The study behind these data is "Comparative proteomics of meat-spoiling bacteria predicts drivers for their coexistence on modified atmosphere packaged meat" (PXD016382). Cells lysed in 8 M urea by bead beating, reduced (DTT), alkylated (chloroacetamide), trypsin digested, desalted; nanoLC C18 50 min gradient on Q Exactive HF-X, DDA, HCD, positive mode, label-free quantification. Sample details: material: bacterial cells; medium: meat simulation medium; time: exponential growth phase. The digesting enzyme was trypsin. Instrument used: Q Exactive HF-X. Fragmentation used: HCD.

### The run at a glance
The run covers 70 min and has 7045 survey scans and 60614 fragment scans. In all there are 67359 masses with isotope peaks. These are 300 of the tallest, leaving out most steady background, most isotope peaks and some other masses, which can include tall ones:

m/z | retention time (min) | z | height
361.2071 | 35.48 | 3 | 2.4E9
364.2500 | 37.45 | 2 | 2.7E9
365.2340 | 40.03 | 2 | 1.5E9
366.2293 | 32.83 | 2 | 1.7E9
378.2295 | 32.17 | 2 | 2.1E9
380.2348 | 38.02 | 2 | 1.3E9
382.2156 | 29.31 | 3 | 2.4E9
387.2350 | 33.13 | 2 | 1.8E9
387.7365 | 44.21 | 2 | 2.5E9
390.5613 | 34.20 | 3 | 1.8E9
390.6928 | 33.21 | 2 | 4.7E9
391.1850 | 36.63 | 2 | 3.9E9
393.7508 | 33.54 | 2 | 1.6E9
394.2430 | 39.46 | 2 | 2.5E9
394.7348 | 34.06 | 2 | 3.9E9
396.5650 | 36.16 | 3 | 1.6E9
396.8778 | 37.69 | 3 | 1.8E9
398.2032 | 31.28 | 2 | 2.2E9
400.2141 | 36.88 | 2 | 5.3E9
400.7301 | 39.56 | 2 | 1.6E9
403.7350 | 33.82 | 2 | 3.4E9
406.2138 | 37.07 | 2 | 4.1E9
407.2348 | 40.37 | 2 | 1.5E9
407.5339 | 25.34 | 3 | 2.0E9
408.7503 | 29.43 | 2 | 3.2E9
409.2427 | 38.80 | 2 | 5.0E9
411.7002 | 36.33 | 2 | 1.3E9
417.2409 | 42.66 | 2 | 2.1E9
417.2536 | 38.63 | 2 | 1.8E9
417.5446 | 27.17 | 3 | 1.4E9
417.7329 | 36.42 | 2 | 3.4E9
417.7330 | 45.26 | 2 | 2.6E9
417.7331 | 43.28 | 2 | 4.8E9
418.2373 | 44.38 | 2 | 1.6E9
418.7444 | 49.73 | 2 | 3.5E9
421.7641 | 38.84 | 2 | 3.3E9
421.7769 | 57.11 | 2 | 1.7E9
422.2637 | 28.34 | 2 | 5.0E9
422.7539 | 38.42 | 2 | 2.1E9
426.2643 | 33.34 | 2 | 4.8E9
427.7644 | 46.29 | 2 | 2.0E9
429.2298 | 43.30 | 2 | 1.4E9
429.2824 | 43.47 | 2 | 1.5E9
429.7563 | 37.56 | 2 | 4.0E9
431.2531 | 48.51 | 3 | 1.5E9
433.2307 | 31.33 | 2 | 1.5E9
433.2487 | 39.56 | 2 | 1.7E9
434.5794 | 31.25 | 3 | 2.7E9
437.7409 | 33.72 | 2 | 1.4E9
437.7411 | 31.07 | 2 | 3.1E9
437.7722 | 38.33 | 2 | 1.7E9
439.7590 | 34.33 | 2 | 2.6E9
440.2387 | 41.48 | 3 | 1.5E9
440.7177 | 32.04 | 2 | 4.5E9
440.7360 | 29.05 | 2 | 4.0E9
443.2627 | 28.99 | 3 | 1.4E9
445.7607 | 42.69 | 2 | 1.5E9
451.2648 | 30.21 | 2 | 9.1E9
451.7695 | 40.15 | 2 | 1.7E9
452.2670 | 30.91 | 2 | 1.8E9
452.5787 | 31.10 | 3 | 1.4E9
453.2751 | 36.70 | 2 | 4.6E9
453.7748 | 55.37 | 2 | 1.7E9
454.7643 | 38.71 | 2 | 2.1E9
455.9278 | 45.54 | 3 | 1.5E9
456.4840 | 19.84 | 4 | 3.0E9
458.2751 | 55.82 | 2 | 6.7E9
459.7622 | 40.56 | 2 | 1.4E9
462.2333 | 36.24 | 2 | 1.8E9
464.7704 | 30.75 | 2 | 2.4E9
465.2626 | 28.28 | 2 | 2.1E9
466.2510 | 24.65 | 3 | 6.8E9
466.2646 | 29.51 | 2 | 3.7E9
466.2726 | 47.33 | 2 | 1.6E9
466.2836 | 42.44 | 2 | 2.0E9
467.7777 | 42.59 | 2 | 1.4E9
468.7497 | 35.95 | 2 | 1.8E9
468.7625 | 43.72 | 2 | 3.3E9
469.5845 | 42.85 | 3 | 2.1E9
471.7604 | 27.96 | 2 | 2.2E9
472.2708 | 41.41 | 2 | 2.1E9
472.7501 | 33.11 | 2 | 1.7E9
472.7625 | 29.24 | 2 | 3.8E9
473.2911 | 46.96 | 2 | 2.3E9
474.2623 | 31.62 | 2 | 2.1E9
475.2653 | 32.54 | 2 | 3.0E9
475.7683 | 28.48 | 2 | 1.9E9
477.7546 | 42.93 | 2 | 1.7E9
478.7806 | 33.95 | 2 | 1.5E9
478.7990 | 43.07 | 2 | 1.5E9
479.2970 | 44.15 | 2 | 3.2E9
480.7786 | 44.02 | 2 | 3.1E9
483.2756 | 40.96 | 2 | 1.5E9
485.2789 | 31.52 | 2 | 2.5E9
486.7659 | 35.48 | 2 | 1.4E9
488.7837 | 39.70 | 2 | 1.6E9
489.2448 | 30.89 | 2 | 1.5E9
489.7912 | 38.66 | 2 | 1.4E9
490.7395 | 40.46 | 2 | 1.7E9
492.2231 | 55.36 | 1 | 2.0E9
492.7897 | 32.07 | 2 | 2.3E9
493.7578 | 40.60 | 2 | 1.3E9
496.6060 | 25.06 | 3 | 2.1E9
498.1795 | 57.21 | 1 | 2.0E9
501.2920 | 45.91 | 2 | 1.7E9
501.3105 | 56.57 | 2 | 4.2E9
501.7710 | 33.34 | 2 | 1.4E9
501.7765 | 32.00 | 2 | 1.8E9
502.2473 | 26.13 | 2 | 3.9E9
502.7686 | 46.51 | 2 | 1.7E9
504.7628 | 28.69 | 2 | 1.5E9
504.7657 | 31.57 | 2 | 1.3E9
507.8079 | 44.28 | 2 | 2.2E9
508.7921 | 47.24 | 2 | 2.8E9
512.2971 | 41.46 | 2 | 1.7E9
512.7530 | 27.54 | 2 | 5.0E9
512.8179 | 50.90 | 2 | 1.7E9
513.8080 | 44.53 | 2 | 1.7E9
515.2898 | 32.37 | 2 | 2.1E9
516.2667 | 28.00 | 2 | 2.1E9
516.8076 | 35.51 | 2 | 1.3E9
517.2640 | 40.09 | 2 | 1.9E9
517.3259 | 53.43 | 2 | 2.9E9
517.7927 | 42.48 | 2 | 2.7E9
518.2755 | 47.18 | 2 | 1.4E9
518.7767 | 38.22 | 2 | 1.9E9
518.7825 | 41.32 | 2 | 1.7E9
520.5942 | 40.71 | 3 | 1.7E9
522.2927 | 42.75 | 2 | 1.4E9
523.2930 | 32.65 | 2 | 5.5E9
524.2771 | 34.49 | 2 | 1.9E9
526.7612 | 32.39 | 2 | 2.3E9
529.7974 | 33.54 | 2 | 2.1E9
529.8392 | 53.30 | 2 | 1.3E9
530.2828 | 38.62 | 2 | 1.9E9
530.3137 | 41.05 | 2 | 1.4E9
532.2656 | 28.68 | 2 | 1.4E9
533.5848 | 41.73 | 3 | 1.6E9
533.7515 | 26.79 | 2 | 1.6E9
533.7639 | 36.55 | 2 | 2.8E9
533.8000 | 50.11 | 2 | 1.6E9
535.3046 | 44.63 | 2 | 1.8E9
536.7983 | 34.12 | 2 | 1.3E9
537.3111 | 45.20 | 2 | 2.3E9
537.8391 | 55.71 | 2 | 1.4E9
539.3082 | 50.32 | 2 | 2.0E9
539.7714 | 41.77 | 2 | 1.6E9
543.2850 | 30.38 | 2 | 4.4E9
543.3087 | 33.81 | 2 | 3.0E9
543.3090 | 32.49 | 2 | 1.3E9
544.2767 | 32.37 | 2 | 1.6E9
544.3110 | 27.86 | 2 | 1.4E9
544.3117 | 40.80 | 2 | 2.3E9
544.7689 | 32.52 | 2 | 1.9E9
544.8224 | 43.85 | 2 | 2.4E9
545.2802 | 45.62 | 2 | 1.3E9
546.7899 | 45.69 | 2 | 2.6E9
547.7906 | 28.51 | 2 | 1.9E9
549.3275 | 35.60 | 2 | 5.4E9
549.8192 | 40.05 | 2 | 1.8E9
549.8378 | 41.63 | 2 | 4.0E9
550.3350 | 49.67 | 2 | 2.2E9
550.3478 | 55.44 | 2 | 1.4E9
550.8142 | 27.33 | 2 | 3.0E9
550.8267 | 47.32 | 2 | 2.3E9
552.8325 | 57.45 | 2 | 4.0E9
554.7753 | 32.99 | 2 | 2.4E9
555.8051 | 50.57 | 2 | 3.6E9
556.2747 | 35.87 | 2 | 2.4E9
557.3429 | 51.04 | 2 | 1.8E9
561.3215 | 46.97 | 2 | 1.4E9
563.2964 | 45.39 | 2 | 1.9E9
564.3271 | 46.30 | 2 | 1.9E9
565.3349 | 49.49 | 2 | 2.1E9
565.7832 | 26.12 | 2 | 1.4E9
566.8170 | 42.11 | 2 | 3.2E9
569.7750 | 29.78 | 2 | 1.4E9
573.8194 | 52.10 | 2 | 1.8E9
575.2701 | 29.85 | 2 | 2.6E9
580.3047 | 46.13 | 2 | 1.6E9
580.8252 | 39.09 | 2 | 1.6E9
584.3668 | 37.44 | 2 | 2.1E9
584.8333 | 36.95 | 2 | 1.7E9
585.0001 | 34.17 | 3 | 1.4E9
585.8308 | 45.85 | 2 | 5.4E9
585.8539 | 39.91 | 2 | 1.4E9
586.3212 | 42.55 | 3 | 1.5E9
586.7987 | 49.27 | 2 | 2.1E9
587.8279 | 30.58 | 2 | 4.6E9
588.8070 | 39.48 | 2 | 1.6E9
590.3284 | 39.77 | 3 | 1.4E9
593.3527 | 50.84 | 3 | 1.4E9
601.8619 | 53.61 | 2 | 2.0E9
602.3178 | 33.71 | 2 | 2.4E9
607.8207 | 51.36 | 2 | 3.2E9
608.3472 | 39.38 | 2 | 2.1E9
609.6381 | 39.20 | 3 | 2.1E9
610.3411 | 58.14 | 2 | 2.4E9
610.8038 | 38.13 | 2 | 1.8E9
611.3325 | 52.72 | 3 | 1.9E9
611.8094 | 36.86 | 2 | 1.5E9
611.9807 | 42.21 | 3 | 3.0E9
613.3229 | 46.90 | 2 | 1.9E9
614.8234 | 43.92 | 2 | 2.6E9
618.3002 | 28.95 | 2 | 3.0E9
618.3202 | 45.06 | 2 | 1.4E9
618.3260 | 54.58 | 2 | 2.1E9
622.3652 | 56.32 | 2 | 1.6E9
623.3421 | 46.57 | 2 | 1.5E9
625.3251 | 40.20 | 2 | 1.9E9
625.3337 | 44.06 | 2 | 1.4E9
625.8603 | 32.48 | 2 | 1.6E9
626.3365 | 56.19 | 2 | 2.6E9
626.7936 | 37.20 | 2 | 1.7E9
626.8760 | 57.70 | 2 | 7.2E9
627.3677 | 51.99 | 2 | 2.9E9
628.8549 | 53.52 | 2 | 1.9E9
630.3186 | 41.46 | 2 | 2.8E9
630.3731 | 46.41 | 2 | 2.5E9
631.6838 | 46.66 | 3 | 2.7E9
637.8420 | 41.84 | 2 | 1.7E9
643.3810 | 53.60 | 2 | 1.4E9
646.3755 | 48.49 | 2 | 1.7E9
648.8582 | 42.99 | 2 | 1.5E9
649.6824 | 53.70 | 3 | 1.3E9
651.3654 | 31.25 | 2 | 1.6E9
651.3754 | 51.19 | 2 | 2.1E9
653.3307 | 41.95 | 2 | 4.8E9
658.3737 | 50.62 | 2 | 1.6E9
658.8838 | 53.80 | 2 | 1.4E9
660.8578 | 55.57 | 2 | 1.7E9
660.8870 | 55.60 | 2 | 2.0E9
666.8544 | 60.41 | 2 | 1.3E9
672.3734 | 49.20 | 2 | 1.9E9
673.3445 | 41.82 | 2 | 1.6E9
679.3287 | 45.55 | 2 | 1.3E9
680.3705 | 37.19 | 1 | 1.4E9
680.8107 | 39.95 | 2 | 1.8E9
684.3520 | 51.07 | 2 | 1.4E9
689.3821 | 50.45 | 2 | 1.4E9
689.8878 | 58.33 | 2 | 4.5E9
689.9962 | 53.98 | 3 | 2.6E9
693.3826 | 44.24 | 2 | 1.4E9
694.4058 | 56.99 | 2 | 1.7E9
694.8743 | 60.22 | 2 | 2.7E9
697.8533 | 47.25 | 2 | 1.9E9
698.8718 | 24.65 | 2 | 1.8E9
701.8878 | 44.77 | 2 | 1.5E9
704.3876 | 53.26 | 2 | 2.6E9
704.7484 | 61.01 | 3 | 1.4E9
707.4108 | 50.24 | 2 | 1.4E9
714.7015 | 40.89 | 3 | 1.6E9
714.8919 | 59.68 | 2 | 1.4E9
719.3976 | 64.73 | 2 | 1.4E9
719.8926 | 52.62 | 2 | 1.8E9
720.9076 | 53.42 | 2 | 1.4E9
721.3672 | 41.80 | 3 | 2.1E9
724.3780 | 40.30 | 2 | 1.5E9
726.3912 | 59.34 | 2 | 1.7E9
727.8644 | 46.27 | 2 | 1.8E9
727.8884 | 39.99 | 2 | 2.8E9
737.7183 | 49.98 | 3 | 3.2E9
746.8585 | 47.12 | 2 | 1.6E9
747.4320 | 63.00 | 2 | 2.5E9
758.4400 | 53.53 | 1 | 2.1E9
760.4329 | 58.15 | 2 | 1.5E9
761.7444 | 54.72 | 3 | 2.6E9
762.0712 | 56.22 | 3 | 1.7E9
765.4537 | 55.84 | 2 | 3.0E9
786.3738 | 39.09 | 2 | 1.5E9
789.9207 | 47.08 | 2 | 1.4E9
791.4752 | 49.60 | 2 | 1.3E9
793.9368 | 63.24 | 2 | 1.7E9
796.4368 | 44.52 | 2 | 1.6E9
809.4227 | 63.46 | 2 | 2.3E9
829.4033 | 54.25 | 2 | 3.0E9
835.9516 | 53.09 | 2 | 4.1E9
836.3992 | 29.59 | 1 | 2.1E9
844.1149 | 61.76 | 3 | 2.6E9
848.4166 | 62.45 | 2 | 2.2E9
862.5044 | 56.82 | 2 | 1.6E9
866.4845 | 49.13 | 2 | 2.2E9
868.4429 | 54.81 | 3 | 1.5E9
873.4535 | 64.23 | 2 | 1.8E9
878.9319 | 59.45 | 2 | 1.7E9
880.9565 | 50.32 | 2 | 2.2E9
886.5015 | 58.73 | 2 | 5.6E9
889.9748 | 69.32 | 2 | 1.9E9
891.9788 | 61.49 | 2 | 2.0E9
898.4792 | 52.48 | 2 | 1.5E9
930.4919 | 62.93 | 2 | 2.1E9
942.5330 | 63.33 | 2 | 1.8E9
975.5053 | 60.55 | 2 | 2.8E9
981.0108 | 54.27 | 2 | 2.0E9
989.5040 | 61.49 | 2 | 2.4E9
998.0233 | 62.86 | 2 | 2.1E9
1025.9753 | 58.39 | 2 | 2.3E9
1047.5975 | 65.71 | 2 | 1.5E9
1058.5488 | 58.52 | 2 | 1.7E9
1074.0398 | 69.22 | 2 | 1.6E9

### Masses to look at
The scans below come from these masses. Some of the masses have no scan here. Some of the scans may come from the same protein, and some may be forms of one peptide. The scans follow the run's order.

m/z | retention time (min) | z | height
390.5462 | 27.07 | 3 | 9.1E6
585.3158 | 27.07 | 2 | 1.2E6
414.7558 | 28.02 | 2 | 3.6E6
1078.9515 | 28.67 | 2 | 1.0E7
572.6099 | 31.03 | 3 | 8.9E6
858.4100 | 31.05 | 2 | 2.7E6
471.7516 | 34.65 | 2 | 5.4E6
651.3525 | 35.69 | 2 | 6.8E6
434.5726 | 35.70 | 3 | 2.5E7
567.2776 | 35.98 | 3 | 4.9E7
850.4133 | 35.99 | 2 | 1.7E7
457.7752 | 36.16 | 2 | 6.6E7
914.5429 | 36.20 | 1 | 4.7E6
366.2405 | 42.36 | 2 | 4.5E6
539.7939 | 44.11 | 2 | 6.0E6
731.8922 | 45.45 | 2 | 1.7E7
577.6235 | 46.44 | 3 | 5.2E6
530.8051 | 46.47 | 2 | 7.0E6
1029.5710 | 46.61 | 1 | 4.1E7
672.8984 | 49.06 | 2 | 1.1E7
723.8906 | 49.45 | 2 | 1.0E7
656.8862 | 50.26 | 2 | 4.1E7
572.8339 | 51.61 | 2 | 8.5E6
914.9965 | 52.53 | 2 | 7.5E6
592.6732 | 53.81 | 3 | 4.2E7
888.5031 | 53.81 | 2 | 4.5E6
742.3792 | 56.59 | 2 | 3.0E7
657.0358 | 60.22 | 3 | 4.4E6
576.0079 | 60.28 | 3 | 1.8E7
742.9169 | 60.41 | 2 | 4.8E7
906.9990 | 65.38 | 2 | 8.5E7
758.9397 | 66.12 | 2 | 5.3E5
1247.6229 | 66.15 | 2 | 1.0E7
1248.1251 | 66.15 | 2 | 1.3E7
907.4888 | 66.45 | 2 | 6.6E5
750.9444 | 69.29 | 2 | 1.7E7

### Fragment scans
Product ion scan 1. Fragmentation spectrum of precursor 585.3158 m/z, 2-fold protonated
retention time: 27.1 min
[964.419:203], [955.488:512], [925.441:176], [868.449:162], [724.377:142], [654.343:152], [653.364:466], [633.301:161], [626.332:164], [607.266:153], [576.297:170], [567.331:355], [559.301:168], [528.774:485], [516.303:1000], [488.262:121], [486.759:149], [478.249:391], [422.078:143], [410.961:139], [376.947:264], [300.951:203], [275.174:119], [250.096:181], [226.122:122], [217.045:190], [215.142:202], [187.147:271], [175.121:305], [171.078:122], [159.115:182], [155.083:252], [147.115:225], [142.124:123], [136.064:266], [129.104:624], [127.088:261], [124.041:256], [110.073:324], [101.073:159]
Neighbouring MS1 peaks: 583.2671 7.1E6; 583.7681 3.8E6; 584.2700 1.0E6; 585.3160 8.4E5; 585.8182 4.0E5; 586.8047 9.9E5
Rank 1: LTSSQHPIMR, firm, 99%
Peak identities: 101.073: imm. Q, 110.073: imm. H, 175.121: y1, 187.147: a2, 215.142: b2, 478.249: y8++, 516.303: y4, 528.774: y9++, 653.364: y5, 868.449: y7, 955.488: y8

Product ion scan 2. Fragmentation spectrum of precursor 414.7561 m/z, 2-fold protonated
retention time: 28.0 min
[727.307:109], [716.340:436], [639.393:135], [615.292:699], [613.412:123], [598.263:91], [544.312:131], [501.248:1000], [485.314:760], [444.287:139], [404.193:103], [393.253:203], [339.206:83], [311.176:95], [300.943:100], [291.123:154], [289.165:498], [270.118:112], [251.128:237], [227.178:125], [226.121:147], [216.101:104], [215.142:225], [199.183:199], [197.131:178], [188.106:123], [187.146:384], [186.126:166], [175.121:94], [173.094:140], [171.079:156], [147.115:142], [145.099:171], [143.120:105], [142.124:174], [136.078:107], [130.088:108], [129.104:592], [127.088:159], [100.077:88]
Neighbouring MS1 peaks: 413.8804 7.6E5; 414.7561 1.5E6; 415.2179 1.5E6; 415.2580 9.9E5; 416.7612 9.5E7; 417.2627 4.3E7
Rank 1: no confident match

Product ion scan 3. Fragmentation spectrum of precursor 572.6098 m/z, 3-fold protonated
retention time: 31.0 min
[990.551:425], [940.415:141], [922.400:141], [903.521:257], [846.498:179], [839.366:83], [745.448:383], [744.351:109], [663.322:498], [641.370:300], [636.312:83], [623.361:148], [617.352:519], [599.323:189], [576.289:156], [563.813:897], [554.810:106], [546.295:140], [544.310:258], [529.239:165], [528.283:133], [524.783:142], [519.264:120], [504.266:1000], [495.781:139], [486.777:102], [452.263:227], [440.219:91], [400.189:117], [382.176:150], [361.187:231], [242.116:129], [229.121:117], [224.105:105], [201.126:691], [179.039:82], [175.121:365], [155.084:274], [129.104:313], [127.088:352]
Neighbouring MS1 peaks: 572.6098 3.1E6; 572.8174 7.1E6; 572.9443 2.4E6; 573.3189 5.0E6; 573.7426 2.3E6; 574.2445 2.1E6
Rank 1: DLSEHEQTLSGPM[Oxidation]QK, firm, 99%
Peak identities: 129.104: y1-H2O, 201.126: a2, 229.121: b2, 519.264: y4, 576.289: y5, 599.323: y6-CH4SO, 636.312: y11++, 663.322: y6, 744.351: y13++, 839.366: b7, 922.400: b8-H2O, 940.415: b8
Apparently also in the isolation window: GPSGTKLPMTR/2 at m/z 572.82, with 155.084: b2, 175.121: y1, 242.116: b3, 400.189: b5, 504.266: y4, 528.283: b6, 617.352: y5, 641.370: b7, 745.448: y6, 846.498: y7, 903.521: y8, 990.551: y9

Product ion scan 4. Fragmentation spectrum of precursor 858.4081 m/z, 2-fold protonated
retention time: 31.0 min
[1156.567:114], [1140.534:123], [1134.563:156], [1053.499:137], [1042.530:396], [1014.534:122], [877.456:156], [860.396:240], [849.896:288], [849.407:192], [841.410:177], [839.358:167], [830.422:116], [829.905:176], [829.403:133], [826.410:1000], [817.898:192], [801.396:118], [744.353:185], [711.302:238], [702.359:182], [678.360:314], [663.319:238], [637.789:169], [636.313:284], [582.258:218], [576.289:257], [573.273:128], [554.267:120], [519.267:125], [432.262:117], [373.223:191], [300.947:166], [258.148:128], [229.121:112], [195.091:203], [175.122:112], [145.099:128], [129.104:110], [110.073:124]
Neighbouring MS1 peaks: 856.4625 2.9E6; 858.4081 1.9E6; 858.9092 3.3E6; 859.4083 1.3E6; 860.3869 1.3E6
Same neutral mass as scan 3, in a different charge state and at about the same time. The peaks in common include scan 3's b2, b7, y4, y5, y6, y11++ and y13++.
Rank 1: DLSEHEQTLSGPM[Oxidation]QK, firm, 99%
Peak identities: 110.073: imm. H, 129.104: y1-H2O, 229.121: b2, 258.148: y2-NH3, 519.267: y4, 554.267: a5, 576.289: y5, 582.258: b5, 636.313: y11++, 663.319: y6, 711.302: b6, 744.353: y13++, 826.410: p-CH4SO++, 839.358: b7, 849.407: p-H2O++, 849.896: p-NH3++, 877.456: y8, 1053.499: b9, 1134.563: y10, 1140.534: b10

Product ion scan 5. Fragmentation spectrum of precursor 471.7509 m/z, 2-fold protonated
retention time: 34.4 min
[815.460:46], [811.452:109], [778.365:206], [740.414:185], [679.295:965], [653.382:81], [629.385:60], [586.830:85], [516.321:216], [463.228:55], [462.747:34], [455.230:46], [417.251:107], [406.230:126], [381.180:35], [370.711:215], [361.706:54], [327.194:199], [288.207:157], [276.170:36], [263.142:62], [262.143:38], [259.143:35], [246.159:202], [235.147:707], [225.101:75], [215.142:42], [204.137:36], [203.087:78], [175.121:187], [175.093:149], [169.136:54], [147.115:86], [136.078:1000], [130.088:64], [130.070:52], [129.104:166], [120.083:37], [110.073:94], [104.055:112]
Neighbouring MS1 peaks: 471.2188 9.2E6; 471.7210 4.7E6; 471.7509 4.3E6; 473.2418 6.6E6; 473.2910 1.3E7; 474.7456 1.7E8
Rank 1: MASHVELR, firm, 99%
Peak identities: 104.055: imm. M, 110.073: imm. H, 175.093: a2, 175.121: y1, 203.087: b2, 288.207: y2, 327.194: y5++, 361.706: y6-H2O++, 370.711: y6++, 406.230: y7++, 417.251: y3, 462.747: p-H2O++, 516.321: y4, 653.382: y5, 740.414: y6, 811.452: y7

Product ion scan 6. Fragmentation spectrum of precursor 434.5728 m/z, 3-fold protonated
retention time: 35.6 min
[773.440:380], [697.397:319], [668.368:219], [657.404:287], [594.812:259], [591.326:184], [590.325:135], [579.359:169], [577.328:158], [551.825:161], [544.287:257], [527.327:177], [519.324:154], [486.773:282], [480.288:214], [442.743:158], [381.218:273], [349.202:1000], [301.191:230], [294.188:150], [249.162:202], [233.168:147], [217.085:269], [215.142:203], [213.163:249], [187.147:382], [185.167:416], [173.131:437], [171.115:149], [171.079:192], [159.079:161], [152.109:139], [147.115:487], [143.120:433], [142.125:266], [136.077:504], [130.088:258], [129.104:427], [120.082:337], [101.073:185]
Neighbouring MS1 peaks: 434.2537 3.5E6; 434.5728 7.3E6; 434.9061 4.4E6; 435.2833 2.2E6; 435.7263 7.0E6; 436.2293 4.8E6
Rank 1: LTDAQGHVVSFK, firm, 99%
Peak identities: 101.073: imm. Q, 120.082: imm. F, 129.104: y1-H2O, 130.088: y1-NH3, 147.115: y1, 187.147: a2, 215.142: b2, 294.188: y2, 381.218: y3, 442.743: y8-NH3++, 480.288: y4, 486.773: y9++, 544.287: y10++, 579.359: y5, 594.812: y11++, 773.440: y7

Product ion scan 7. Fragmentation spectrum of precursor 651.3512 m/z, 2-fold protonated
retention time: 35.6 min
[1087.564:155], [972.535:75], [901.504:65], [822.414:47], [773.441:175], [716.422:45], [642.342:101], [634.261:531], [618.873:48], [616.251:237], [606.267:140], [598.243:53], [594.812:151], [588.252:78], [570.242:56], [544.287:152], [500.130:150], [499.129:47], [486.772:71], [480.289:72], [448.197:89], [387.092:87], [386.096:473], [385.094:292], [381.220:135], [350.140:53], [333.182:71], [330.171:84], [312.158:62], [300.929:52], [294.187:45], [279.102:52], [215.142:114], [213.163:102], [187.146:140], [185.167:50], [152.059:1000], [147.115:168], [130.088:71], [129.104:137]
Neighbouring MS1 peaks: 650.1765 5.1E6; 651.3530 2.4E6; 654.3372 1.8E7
The same neutral mass as scan 6, at another charge and at about the same time. The peaks in common include that scan's y1, y2, y3, y4, y7, y9++, y10++ and y11++.
Rank 1: LTDAQGHVVSFK, good, 90%
Peak identities: 129.104: y1-H2O, 130.088: y1-NH3, 147.115: y1, 187.146: a2, 215.142: b2, 294.187: y2, 312.158: b3-H2O, 330.171: b3, 381.220: y3, 480.289: y4, 486.772: y9++, 544.287: y10++, 594.812: y11++, 642.342: p-H2O++, 716.422: y6, 773.441: y7, 822.414: b8, 901.504: y8, 972.535: y9, 1087.564: y10

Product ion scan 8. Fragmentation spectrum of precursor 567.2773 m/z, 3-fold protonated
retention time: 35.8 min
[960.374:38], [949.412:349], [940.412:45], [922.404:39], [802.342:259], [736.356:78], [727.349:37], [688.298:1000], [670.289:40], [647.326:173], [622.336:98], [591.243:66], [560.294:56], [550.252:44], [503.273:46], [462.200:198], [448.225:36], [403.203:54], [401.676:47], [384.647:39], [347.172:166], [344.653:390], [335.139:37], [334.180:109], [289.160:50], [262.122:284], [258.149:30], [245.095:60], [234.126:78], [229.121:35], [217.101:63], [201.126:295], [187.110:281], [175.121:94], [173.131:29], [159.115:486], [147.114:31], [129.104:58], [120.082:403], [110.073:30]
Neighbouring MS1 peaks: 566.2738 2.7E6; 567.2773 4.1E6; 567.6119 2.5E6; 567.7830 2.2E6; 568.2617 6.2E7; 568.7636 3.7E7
Relative to scan 4, this peptide measures about 15.99 Da lighter. Recurring here: scan 4's b2. Moved by the same mass, divided by the ion's charge: that scan's y4 to 503.273, y5 to 560.294, y6 to 647.326, y13++ to 736.356.
Rank 1: DLSEHEQTLSGPMQK, good, 90%
Peak identities: 110.073: imm. H, 129.104: y1-H2O, 147.114: y1, 201.126: a2, 229.121: b2, 258.149: y2-NH3, 462.200: b8-NH3++, 503.273: y4, 560.294: y5, 647.326: y6, 727.349: y13-H2O++, 736.356: y13++, 922.404: b8-H2O, 940.412: b8

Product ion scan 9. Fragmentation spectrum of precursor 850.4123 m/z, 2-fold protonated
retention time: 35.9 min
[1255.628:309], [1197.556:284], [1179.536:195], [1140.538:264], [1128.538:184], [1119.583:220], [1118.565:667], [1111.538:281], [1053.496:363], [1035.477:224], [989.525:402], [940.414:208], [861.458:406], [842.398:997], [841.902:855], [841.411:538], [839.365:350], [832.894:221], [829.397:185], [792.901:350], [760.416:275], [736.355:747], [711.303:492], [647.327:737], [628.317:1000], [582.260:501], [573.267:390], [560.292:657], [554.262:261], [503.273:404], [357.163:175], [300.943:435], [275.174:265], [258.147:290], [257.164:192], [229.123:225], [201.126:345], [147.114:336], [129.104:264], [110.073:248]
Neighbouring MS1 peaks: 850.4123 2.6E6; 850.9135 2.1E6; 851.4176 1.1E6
The same neutral mass as scan 8, in a different charge state and at about the same time. The peaks in common include that scan's b2, b8, y1, y4, y5, y6 and y13++.
Rank 1: DLSEHEQTLSGPMQK, firm, 99%
Peak identities: 110.073: imm. H, 129.104: y1-H2O, 147.114: y1, 201.126: a2, 229.123: b2, 257.164: y2-H2O, 258.147: y2-NH3, 275.174: y2, 357.163: internal PMQ, 503.273: y4, 554.262: a5, 560.292: y5, 582.260: b5, 628.317: y11++, 647.327: y6, 711.303: b6, 736.355: y13++, 760.416: y7, 792.901: y14++, 839.365: b7, 841.411: p-H2O++, 841.902: p-NH3++, 842.398: p-NH3++ 13C, 861.458: y8, 940.414: b8, 989.525: y9, 1035.477: b9-H2O, 1053.496: b9, 1118.565: y10, 1140.538: b10, 1179.536: b11-H2O, 1197.556: b11, 1255.628: y11

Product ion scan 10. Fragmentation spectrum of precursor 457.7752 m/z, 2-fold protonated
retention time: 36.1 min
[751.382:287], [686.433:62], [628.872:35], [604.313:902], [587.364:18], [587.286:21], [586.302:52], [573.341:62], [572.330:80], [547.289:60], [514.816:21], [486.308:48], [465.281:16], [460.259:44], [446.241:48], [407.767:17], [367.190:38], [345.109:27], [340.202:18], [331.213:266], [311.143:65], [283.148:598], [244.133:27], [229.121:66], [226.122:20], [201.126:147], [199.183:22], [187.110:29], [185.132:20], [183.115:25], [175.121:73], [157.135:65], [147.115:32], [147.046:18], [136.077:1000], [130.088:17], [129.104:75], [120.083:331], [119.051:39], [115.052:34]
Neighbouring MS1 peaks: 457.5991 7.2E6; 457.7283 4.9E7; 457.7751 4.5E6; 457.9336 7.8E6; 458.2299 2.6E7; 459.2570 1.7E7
Rank 1: DIIIANQK, good, 90%
Peak identities: 129.104: y1-H2O, 130.088: y1-NH3, 147.115: y1, 201.126: a2, 229.121: b2, 460.259: y4, 573.341: y5, 686.433: y6

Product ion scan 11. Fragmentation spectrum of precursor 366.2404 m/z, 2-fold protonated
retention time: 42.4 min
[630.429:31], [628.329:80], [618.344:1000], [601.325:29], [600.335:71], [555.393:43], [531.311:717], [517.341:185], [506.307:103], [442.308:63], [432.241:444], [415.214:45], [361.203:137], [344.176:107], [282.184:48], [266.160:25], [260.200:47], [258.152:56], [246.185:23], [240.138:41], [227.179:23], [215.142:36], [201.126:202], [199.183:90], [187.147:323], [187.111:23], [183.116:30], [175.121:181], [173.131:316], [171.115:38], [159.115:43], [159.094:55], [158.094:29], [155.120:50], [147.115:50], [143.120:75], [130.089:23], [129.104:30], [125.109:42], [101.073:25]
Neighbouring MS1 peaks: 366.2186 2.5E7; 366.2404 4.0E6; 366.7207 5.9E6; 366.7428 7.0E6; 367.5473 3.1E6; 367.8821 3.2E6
Rank 1: TLGSILK, fair, 70%
Peak identities: 129.104: y1-H2O, 130.089: y1-NH3, 147.115: y1, 187.147: a2, 215.142: b2, 260.200: y2, 442.308: y4-H2O, 517.341: y5, 630.429: y6

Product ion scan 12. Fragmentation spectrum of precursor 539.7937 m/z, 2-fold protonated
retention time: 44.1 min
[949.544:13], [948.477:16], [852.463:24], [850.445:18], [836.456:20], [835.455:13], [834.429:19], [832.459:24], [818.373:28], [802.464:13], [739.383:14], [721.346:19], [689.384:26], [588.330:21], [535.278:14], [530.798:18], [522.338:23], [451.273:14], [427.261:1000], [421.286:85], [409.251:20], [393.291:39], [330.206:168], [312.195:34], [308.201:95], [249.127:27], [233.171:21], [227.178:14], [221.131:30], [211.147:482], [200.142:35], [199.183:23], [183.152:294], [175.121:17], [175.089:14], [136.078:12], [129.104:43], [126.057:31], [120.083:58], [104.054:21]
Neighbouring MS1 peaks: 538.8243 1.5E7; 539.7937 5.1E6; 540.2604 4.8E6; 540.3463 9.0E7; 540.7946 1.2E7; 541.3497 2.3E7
Rank 1: EFLTHYLR, good, 85%
Peak identities: 120.083: imm. F, 136.078: imm. Y, 175.121: y1, 249.127: a2, 451.273: y3, 530.798: p-H2O++, 588.330: y4, 689.384: y5, 802.464: y6, 949.544: y7

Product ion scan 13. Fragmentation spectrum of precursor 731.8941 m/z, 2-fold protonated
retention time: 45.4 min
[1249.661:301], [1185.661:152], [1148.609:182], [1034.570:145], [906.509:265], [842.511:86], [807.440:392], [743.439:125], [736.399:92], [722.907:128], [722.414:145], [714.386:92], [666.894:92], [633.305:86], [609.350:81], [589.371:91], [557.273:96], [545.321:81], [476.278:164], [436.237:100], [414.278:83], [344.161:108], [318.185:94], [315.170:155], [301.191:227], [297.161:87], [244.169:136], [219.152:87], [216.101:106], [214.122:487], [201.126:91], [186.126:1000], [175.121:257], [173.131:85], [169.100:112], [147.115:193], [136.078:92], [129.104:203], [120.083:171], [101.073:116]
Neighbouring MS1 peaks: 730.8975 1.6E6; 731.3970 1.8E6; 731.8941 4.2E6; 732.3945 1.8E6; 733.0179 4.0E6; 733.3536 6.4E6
Rank 1: NVTNQVAM[Oxidation]LSLEK, firm, 99%
Peak identities: 101.073: imm. Q, 129.104: y1-H2O, 147.115: y1, 173.131: internal VT-CO, 186.126: a2, 201.126: internal VT, 214.122: b2, 216.101: internal TN, 297.161: b3-H2O, 315.170: b3, 344.161: internal TNQ, 476.278: y4, 557.273: b5, 736.399: y6, 743.439: y7-CH4SO, 807.440: y7, 842.511: y8-CH4SO, 906.509: y8, 1034.570: y9, 1148.609: y10, 1185.661: y11-CH4SO, 1249.661: y11

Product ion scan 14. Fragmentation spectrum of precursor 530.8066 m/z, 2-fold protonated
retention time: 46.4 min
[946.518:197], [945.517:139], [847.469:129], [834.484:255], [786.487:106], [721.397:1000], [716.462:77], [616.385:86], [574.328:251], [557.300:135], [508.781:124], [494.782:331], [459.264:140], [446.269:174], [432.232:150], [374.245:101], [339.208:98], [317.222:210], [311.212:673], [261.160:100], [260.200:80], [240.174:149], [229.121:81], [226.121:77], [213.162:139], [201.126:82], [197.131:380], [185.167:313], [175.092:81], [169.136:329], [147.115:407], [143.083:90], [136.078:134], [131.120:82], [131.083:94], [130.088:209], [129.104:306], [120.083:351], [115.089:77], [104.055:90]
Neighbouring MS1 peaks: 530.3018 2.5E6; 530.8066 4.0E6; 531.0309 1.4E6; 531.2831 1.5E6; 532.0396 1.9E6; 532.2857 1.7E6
Rank 1: NTELLETLK, good, 90%
Peak identities: 130.088: y1-NH3, 147.115: y1, 260.200: y2, 716.462: y6

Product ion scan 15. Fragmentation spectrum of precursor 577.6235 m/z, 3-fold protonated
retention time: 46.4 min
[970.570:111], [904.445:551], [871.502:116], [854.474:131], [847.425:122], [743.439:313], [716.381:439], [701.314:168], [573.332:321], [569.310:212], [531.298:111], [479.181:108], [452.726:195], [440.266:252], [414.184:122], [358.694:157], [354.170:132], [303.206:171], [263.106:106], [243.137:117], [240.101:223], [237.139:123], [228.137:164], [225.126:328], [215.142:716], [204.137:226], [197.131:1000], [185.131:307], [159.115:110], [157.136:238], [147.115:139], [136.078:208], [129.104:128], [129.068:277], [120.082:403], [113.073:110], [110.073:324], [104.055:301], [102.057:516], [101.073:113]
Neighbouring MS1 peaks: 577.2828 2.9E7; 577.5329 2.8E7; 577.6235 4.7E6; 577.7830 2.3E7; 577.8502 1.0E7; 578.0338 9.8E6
Rank 1: HESDIDYLNLSAPTR, tentative, 60%
Peak identities: 110.073: imm. H, 136.078: imm. Y, 531.298: y5, 854.474: y8-NH3, 871.502: y8

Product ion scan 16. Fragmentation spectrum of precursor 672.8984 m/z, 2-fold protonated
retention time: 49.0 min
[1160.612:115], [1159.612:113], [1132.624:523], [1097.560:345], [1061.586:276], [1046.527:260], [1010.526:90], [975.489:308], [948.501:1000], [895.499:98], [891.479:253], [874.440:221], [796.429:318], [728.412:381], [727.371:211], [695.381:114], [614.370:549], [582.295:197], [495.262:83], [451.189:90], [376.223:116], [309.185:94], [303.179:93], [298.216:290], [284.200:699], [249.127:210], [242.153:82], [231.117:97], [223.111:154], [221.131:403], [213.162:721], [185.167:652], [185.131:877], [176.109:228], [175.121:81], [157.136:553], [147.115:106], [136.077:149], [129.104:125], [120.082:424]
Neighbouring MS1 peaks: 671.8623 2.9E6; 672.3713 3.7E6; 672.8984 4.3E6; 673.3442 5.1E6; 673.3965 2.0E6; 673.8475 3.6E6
Rank 1: LVALGYNPTLGAR, firm, 99%
Peak identities: 136.077: imm. Y, 157.136: internal AL-CO, 175.121: y1, 185.131: internal AL, 185.167: a2, 213.162: b2, 242.153: internal ALG, 284.200: b3, 303.179: y3, 614.370: y6, 728.412: y7, 891.479: y8, 948.501: y9, 1061.586: y10, 1132.624: y11

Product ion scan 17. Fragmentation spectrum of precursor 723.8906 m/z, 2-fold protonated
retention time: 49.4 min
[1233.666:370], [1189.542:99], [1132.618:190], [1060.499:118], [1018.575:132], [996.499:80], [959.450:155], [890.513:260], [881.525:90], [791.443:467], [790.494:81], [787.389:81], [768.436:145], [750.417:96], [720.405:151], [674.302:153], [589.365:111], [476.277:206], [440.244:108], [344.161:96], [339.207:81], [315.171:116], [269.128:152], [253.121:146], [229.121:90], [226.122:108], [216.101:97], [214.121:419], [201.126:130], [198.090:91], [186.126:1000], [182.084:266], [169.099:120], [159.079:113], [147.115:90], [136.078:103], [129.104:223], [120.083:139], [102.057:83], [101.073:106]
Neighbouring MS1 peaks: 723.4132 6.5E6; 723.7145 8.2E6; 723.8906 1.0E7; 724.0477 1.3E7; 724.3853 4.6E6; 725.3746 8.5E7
Compared with scan 13, this peptide measures about 16.01 Da lighter. The peaks in common include that scan's b2, b3, y1 and y4. Moved by the same mass: scan 13's y6 to 720.405, y7 to 791.443, y8 to 890.513, y9 to 1018.575, y10 to 1132.618.
Rank 1: NVTNQVAMLSLEK, good, 90%
Peak identities: 101.073: imm. Q, 102.057: imm. E, 129.104: y1-H2O, 147.115: y1, 186.126: a2, 198.090: internal TN-H2O, 201.126: internal VT, 214.121: b2, 216.101: internal TN, 315.171: b3, 344.161: internal TNQ, 476.277: y4, 589.365: y5, 720.405: y6, 791.443: y7, 890.513: y8, 1018.575: y9, 1132.618: y10, 1233.666: y11

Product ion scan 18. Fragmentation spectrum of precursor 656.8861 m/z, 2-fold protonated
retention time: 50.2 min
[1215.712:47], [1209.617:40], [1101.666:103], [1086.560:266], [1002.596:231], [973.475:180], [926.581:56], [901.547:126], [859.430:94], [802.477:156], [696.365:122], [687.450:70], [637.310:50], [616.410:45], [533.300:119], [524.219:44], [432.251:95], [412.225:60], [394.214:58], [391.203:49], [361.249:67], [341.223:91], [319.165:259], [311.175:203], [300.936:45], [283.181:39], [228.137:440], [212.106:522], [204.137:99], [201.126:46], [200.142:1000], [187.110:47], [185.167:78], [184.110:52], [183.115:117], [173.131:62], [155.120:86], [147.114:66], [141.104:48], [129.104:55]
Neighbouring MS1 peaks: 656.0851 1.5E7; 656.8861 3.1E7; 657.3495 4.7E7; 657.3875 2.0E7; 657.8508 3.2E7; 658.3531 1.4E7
Rank 1: PNVTVDAAALTLK, firm, 99%
Peak identities: 129.104: y1-H2O, 147.114: y1, 184.110: a2, 212.106: b2, 283.181: a3, 311.175: b3, 361.249: y3, 394.214: b4-H2O, 412.225: b4, 616.410: y6, 687.450: y7, 802.477: y8, 901.547: y9, 1002.596: y10, 1101.666: y11, 1215.712: y12

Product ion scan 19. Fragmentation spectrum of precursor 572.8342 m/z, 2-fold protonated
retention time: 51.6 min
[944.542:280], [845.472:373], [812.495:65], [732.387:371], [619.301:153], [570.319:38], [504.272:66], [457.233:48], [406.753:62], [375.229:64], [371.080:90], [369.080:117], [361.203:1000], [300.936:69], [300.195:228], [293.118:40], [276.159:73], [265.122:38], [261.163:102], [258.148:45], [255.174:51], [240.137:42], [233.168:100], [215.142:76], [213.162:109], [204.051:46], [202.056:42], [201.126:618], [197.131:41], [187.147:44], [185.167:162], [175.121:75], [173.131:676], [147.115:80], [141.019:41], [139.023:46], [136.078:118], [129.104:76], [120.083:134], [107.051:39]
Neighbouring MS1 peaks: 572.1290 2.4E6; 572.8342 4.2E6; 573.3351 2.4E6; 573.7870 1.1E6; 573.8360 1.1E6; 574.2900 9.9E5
Rank 1: SLVLIDEVEK, firm, 99%
Peak identities: 129.104: y1-H2O, 147.115: y1, 173.131: a2, 185.167: internal LV-CO, 201.126: b2, 213.162: internal LV, 258.148: y2-H2O, 276.159: y2, 300.195: b3, 375.229: y3, 457.233: internal IDEV, 504.272: y4, 619.301: y5, 732.387: y6, 845.472: y7, 944.542: y8

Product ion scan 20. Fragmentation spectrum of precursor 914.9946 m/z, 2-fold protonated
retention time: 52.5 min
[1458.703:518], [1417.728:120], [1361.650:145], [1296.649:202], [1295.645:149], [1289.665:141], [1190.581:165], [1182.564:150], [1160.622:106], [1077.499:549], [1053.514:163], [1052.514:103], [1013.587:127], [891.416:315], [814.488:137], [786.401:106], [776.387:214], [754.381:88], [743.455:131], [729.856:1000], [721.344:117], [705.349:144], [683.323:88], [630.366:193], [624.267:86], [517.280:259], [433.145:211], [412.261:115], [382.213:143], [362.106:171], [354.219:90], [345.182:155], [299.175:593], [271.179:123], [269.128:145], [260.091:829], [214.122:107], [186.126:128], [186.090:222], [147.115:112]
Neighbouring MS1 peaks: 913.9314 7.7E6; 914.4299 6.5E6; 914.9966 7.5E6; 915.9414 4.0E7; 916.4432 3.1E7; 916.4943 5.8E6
Rank 1: NALLQEM[Oxidation]AQALLNQQK, firm, 99%
Peak identities: 147.115: y1, 186.090: b2, 271.179: a3, 299.175: b3, 412.261: b4, 517.280: y4, 630.366: y5, 743.455: y6, 814.488: y7, 1013.587: y9, 1160.622: y10, 1289.665: y11, 1417.728: y12
Apparently also in the isolation window: SGDLPGNLWDASDDQIK/2 at m/z 915.94, with 260.091: b3, 705.349: y6, 754.381: b8, 776.387: y7, 891.416: y8, 1077.499: y9, 1190.581: y10, 1361.650: y12, 1458.703: y13

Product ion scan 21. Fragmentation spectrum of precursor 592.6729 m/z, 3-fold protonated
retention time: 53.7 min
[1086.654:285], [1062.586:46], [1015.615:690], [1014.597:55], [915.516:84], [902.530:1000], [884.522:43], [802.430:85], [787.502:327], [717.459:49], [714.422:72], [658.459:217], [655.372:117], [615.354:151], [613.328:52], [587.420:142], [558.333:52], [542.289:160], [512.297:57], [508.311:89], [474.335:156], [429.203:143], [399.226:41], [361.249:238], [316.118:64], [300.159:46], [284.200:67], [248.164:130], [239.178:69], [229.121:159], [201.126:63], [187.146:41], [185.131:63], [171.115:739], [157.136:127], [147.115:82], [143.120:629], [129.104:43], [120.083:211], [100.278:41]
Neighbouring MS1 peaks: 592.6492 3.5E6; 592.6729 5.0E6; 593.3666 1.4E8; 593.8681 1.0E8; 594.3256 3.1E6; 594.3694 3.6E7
Rank 1: SGRPIGSFLFVGPTGVGK, good, 90%
Peak identities: 120.083: imm. F, 129.104: y1-H2O, 147.115: y1, 558.333: y6, 615.354: y7, 714.422: y8, 802.430: b8, 915.516: b9, 1062.586: b10
Apparently also in the isolation window: VAIDEALILTK/2 at m/z 593.37, with 171.115: b2, 248.164: y2, 284.200: b3, 361.249: y3, 399.226: b4, 474.335: y4, 587.420: y5, 658.459: y6, 787.502: y7, 902.530: y8, 1015.615: y9, 1086.654: y10

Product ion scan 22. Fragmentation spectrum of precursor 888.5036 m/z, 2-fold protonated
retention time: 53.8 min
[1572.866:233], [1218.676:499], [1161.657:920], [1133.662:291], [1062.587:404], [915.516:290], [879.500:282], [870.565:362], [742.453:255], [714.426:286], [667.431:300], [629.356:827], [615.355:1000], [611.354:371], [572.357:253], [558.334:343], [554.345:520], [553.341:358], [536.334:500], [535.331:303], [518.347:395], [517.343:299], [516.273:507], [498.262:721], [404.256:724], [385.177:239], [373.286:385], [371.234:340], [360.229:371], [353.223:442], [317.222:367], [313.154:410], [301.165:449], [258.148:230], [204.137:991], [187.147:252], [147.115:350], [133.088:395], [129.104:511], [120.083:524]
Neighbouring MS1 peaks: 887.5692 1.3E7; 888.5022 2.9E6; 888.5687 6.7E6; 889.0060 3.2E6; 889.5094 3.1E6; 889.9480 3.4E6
Same neutral mass as scan 21, at another charge and at about the same time. The peaks in common include scan 21's b9, b10, y1, y6, y7 and y8.
Rank 1: SGRPIGSFLFVGPTGVGK, good, 90%
Peak identities: 120.083: imm. F, 129.104: y1-H2O, 147.115: y1, 204.137: y2, 258.148: internal IGS, 301.165: b3, 313.154: internal GPTG, 360.229: y4, 558.334: y6, 615.355: y7, 714.426: y8, 879.500: p-H2O++, 915.516: b9, 1062.587: b10, 1133.662: a11, 1161.657: b11, 1218.676: b12, 1572.866: b16

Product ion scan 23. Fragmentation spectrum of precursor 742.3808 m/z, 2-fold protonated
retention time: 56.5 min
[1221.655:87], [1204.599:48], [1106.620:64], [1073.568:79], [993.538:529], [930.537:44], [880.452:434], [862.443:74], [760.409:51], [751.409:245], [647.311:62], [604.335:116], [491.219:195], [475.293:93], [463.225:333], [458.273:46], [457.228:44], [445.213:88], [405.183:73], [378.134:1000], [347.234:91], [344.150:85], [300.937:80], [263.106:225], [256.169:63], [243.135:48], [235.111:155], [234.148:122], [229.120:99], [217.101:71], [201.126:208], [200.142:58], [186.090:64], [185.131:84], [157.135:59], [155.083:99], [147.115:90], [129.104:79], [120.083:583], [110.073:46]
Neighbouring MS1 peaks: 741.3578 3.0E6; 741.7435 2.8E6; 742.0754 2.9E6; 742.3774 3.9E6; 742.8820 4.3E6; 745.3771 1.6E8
Rank 1: FDDIIEFEQLSK, firm, 99%
Peak identities: 120.083: imm. F, 129.104: y1-H2O, 147.115: y1, 201.126: internal LS, 229.120: internal DI, 234.148: y2, 235.111: a2, 243.135: internal IE, 263.106: b2, 344.150: internal DDI, 347.234: y3, 378.134: b3, 405.183: internal FEQ, 463.225: a4, 475.293: y4, 491.219: b4, 604.335: y5, 751.409: y6, 862.443: y7-H2O, 880.452: y7, 993.538: y8, 1106.620: y9, 1221.655: y10

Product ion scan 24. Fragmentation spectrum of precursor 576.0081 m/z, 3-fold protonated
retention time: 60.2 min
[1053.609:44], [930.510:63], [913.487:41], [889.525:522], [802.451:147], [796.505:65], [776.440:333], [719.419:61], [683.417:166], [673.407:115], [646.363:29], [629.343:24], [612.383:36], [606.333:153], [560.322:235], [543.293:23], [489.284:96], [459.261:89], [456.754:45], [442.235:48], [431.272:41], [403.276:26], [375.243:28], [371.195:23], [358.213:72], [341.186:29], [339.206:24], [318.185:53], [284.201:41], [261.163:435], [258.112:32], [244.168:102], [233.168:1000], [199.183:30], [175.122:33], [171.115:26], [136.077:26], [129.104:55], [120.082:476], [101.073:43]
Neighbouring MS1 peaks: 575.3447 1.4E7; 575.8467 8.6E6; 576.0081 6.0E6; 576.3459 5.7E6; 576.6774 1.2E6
Rank 1: LKLN[Deamidated]AAAIQEIANSLR, good, 90%
Peak identities: 101.073: imm. Q, 175.122: y1, 258.112: internal N[Deamidated]AA, 358.213: y3-NH3, 371.195: internal IQE, 375.243: y3, 442.235: internal AIQE, 456.754: y8-H2O++, 489.284: y4, 543.293: y5-NH3, 560.322: y5, 612.383: b6, 673.407: y6, 683.417: b7, 796.505: b8, 802.451: y7, 913.487: y8-NH3, 930.510: y8, 1053.609: b10

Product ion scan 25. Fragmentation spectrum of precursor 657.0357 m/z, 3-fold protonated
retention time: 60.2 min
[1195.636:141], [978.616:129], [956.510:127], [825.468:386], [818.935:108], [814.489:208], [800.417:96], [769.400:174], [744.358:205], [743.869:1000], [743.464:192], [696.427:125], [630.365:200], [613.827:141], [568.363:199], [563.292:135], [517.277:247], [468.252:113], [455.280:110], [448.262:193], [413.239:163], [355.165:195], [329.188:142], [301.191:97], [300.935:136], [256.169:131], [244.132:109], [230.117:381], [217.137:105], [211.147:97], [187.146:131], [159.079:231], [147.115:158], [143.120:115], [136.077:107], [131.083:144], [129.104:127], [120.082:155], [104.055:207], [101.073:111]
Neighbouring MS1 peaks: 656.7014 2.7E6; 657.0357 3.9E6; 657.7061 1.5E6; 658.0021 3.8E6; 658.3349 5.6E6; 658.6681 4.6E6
Compared with scan 20, the neutral mass is about 140.11 Da heavier. Shared peaks include scan 20's y1, y4, y5 and y7.
Rank 1: RNALLQEMAQALLNQQK, firm, 99%
Peak identities: 101.073: imm. Q, 104.055: imm. M, 129.104: y1-H2O, 147.115: y1, 413.239: b7++, 455.280: b4, 517.277: y4, 568.363: b5, 613.827: b11++, 630.365: y5, 696.427: b6, 814.489: y7, 825.468: b7, 956.510: b8

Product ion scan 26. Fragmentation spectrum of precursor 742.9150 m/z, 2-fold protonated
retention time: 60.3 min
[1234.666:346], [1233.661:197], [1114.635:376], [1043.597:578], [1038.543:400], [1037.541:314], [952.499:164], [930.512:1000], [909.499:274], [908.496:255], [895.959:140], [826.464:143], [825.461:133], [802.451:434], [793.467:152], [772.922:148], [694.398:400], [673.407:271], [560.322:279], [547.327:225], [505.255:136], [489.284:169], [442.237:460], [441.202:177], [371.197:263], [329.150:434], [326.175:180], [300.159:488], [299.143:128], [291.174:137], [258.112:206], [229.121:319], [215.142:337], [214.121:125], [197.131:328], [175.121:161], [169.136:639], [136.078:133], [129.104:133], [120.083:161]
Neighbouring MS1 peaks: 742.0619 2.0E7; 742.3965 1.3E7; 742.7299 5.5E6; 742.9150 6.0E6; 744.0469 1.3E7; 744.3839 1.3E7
Relative to scan 24, the neutral mass is about 241.19 Da lighter. Shared peaks include that scan's y1, y4, y5, y6, y7 and y8. Shifted by that mass: scan 24's b6 to 371.197 (b4 here), b7 to 442.237 (b5 here).
Rank 1: LN[Deamidated]AAAIQEIANSLR, firm, 98%
Peak identities: 175.121: y1, 214.121: internal AAA, 229.121: b2, 258.112: internal QE, 300.159: b3, 329.150: internal N[Deamidated]AAA, 371.197: b4, 442.237: b5, 489.284: y4, 560.322: y5, 673.407: y6, 802.451: y7, 930.512: y8, 1043.597: y9, 1114.635: y10

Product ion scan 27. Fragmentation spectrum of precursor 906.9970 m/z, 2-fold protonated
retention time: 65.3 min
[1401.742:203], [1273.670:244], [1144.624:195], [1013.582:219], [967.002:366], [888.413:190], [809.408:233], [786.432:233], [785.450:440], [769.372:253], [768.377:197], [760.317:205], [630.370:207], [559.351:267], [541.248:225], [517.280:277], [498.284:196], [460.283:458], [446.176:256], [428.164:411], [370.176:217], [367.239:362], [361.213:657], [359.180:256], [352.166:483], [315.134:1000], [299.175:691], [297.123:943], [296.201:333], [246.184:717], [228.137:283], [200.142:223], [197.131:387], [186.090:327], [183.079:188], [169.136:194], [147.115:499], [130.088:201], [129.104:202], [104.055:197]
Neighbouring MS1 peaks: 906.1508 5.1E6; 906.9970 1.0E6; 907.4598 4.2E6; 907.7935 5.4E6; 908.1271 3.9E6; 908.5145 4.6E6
Compared with scan 20, this peptide measures about 16.00 Da lighter. Recurring here: that scan's b2, b3, y1, y4, y5 and y9. Shifted by that mass: that scan's y10 to 1144.624, y11 to 1273.670, y12 to 1401.742.
Rank 1: NALLQEMAQALLNQQK, firm, 99%
Peak identities: 104.055: imm. M, 129.104: y1-H2O, 130.088: y1-NH3, 147.115: y1, 186.090: b2, 299.175: b3, 517.280: y4, 630.370: y5, 1013.582: y9, 1144.624: y10, 1273.670: y11, 1401.742: y12

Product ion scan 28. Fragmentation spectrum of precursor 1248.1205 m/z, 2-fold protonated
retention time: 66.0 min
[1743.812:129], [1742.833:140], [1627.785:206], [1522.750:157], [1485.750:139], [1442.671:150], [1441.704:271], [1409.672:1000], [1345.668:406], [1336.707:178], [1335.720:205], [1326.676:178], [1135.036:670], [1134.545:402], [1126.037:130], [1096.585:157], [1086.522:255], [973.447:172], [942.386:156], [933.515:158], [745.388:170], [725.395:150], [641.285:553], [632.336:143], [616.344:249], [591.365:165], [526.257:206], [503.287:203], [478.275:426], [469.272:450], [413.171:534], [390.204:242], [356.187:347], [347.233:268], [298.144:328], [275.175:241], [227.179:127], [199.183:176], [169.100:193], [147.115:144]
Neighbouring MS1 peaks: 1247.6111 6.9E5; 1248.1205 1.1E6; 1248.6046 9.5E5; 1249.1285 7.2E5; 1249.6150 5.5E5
Rank 1: ILPAEDLDWDTEYNDLIMSIK isolated at M+1, firm, 99%
Peak identities: 147.115: y1, 199.183: a2, 227.179: b2, 298.144: internal PAE, 347.233: y3, 413.171: internal PAED, 478.275: y4, 526.257: internal PAEDL, 591.365: y5, 641.285: internal PAEDLD, 933.515: y8, 1096.585: y9, 1134.545: y19++, 1326.676: y11, 1441.704: y12, 1627.785: y13

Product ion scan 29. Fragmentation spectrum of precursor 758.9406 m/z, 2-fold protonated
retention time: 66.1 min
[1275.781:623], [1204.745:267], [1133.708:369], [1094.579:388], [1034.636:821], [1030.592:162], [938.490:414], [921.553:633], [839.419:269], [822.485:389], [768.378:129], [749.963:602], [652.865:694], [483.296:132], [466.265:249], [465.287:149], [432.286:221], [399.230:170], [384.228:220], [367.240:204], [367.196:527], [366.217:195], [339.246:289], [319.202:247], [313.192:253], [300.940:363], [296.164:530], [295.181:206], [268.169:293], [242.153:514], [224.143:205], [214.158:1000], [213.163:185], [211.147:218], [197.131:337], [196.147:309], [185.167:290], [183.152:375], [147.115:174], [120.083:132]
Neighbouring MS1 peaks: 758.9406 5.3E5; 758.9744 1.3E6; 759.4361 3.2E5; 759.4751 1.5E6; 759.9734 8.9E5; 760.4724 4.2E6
Rank 1: IVPLGVVAM[Oxidation]VFEAR, good, 90%
Peak identities: 120.083: imm. F, 185.167: a2, 213.163: b2, 652.865: y12++, 768.378: y6, 839.419: y7, 938.490: y8, 1094.579: y10

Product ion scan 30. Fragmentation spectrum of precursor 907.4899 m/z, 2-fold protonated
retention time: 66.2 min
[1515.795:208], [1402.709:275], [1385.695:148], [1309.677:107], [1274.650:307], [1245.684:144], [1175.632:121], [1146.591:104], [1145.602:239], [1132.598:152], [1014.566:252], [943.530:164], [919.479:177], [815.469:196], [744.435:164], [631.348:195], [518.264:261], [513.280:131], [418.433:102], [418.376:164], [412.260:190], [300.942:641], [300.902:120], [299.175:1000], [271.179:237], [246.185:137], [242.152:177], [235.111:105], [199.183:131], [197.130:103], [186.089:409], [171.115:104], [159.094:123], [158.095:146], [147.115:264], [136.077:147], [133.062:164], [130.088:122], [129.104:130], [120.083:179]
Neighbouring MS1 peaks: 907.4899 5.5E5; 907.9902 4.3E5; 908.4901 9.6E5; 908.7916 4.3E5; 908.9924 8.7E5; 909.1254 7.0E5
Compared with scan 27, this peptide measures about 0.99 Da heavier. Shared peaks include that scan's b2, b3 and y1. Moved by the same mass: that scan's y4 to 518.264, y5 to 631.348, y9 to 1014.566, y10 to 1145.602, y11 to 1274.650.
Rank 1: NALLQEMAQALLN[Deamidated]QQK, tentative, 55%; or NALLQEMAQALLNQQ[Deamidated]K, speculative, 25%; or NALLQEMAQALLNQ[Deamidated]QK, speculative, 20%
The fragments leave the site open.
Peak identities, taking the likeliest candidate: 129.104: y1-H2O, 130.088: y1-NH3, 147.115: y1, 158.095: a2, 186.089: b2, 242.152: internal LQ, 271.179: a3, 299.175: b3, 412.260: b4, 518.264: y4, 631.348: y5, 744.435: y6, 815.469: y7, 943.530: y8, 1014.566: y9, 1145.602: y10, 1274.650: y11, 1385.695: y12-NH3, 1402.709: y12, 1515.795: y13

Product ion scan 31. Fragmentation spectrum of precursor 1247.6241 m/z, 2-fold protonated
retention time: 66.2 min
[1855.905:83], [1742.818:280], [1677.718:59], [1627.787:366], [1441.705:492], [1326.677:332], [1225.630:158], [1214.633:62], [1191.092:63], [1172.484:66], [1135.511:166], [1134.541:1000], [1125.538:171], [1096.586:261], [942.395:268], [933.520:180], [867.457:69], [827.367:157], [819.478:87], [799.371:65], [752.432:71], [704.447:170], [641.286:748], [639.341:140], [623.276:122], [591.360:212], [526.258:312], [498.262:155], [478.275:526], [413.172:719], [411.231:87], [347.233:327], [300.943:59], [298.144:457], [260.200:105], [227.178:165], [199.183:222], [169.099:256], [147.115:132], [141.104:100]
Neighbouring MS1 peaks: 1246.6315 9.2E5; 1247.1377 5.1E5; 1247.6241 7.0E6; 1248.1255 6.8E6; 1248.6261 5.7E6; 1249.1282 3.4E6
Rank 1: ILPAEDLDWDTEYNDLIMSIK, firm, 99%
Peak identities: 141.104: internal PA-CO, 147.115: y1, 169.099: internal PA, 199.183: a2, 227.178: b2, 260.200: y2, 298.144: internal PAE, 347.233: y3, 411.231: internal LPAE, 413.172: internal PAED, 478.275: y4, 526.258: internal PAEDL, 591.360: y5, 639.341: b6, 641.286: internal PAEDLD, 704.447: y6, 752.432: b7, 819.478: y7, 867.457: b8, 933.520: y8, 1096.586: y9, 1125.538: y19-H2O++, 1134.541: y19++, 1225.630: y10, 1326.677: y11, 1441.705: y12, 1627.787: y13, 1742.818: y14, 1855.905: y15

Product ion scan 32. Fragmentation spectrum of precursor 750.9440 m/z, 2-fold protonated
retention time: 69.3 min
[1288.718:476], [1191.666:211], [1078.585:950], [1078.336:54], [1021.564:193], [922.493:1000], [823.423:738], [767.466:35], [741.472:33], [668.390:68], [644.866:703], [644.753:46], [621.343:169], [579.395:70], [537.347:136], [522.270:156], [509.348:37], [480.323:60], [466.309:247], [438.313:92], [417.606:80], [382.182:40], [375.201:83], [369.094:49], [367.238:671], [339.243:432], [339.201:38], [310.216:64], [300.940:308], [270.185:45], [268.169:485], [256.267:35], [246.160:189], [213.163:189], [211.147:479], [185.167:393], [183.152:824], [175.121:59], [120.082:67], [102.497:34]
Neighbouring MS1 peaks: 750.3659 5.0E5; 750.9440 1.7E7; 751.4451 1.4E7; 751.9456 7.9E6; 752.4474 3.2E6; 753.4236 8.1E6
Against scan 29, this peptide measures about 15.99 Da lighter. The peaks in common include that scan's b2. Shifted by that mass, divided by the ion's charge: that scan's y7 to 823.423, y8 to 922.493, y10 to 1078.585, y12++ to 644.866.
Rank 1: IVPLGVVAMVFEAR, firm, 99%
Peak identities: 120.082: imm. F, 175.121: y1, 183.152: internal PL-CO, 185.167: a2, 211.147: internal PL, 213.163: b2, 246.160: y2, 268.169: internal PLG, 270.185: internal LGV, 310.216: b3, 367.238: internal VPLG, 375.201: y3, 466.309: internal PLGVV, 480.323: b5, 522.270: y4, 537.347: internal PLGVVA, 579.395: b6, 621.343: y5, 644.866: y12++, 823.423: y7, 922.493: y8, 1021.564: y9, 1078.585: y10, 1191.666: y11, 1288.718: y12

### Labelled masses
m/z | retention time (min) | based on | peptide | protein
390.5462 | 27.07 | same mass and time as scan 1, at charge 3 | LTSSQHPIMR | PucR family transcriptional regulator ligand-binding domain-containing protein (A0A9Q3SY13)
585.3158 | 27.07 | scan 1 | LTSSQHPIMR | PucR family transcriptional regulator ligand-binding domain-containing protein (A0A9Q3SY13)
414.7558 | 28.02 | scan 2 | no label | -
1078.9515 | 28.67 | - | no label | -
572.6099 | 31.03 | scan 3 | DLSEHEQTLSGPM[Oxidation]QK | proA
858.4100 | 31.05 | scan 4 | DLSEHEQTLSGPM[Oxidation]QK | proA
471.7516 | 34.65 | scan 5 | MASHVELR | proA
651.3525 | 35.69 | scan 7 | LTDAQGHVVSFK | ClpB protein (A0ABM9V2D3)
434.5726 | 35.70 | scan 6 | LTDAQGHVVSFK | ClpB protein (A0ABM9V2D3)
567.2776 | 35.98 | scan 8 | DLSEHEQTLSGPMQK | proA
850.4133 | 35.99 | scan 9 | DLSEHEQTLSGPMQK | proA
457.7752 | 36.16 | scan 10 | DIIIANQK | proA
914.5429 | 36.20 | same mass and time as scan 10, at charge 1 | DIIIANQK | proA
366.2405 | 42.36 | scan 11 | TLGSILK (uncertain) | PucR family transcriptional regulator ligand-binding domain-containing protein (A0A9Q3SY13), if the peptide is right
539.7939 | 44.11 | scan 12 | EFLTHYLR | PucR family transcriptional regulator ligand-binding domain-containing protein (A0A9Q3SY13)
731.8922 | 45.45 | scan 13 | NVTNQVAM[Oxidation]LSLEK | proA
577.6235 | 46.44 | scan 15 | HESDIDYLNLSAPTR (uncertain) | PucR family transcriptional regulator ligand-binding domain-containing protein (A0A9Q3SY13), if the peptide is right
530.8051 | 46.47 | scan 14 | NTELLETLK | PucR family transcriptional regulator ligand-binding domain-containing protein (A0A9Q3SY13)
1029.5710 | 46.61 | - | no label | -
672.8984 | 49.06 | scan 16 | LVALGYNPTLGAR | ClpB protein (A0ABM9V2D3)
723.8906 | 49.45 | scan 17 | NVTNQVAMLSLEK | proA
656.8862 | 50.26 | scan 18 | PNVTVDAAALTLK | proA
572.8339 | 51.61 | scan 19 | SLVLIDEVEK | ClpB protein (A0ABM9V2D3)
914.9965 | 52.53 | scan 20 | NALLQEM[Oxidation]AQALLNQQK | proA
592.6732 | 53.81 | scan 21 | SGRPIGSFLFVGPTGVGK | ClpB protein (A0ABM9V2D3)
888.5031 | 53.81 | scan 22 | SGRPIGSFLFVGPTGVGK | ClpB protein (A0ABM9V2D3)
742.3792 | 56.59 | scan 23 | FDDIIEFEQLSK | ClpB protein (A0ABM9V2D3)
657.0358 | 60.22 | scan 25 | RNALLQEMAQALLNQQK | proA
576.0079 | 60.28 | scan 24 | LKLN[Deamidated]AAAIQEIANSLR | proA
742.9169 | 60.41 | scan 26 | LN[Deamidated]AAAIQEIANSLR | proA
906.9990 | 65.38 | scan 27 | NALLQEMAQALLNQQK | proA
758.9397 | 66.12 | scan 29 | IVPLGVVAM[Oxidation]VFEAR | proA
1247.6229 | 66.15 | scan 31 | ILPAEDLDWDTEYNDLIMSIK | proA
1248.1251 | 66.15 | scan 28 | ILPAEDLDWDTEYNDLIMSIK isolated at M+1 | proA
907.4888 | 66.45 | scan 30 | NALLQEMAQALLN[Deamidated]QQK (site uncertain) | proA
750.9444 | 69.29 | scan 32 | IVPLGVVAMVFEAR | proA

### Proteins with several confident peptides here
- Scans 1, 12 and 14: 3 peptides of PucR family transcriptional regulator ligand-binding domain-containing protein (KIJ12_07870, A0A9Q3SY13). These scans cover residues 188-195, 412-421 and 453-461 of its 515 residues. Scans 11 and 15 may belong here too.
- Scans 3, 4, 5, 8, 9, 10, 13, 17, 18, 20, 24, 25, 26, 27, 28, 29, 30, 31 and 32: 11 peptides of Gamma-glutamyl phosphate reductase (proA, A0A9Q3XVQ5). These scans cover residues 14-66, 68-83, 111-137, 280-287 and 299-319 of its 415 residues.
- Scans 6, 7, 16, 19, 21, 22 and 23: 5 peptides of ClpB protein (C122C_0485, A0ABM9V2D3). These scans cover residues 418-435, 496-505, 523-534, 581-592 and 627-639 of its 687 residues.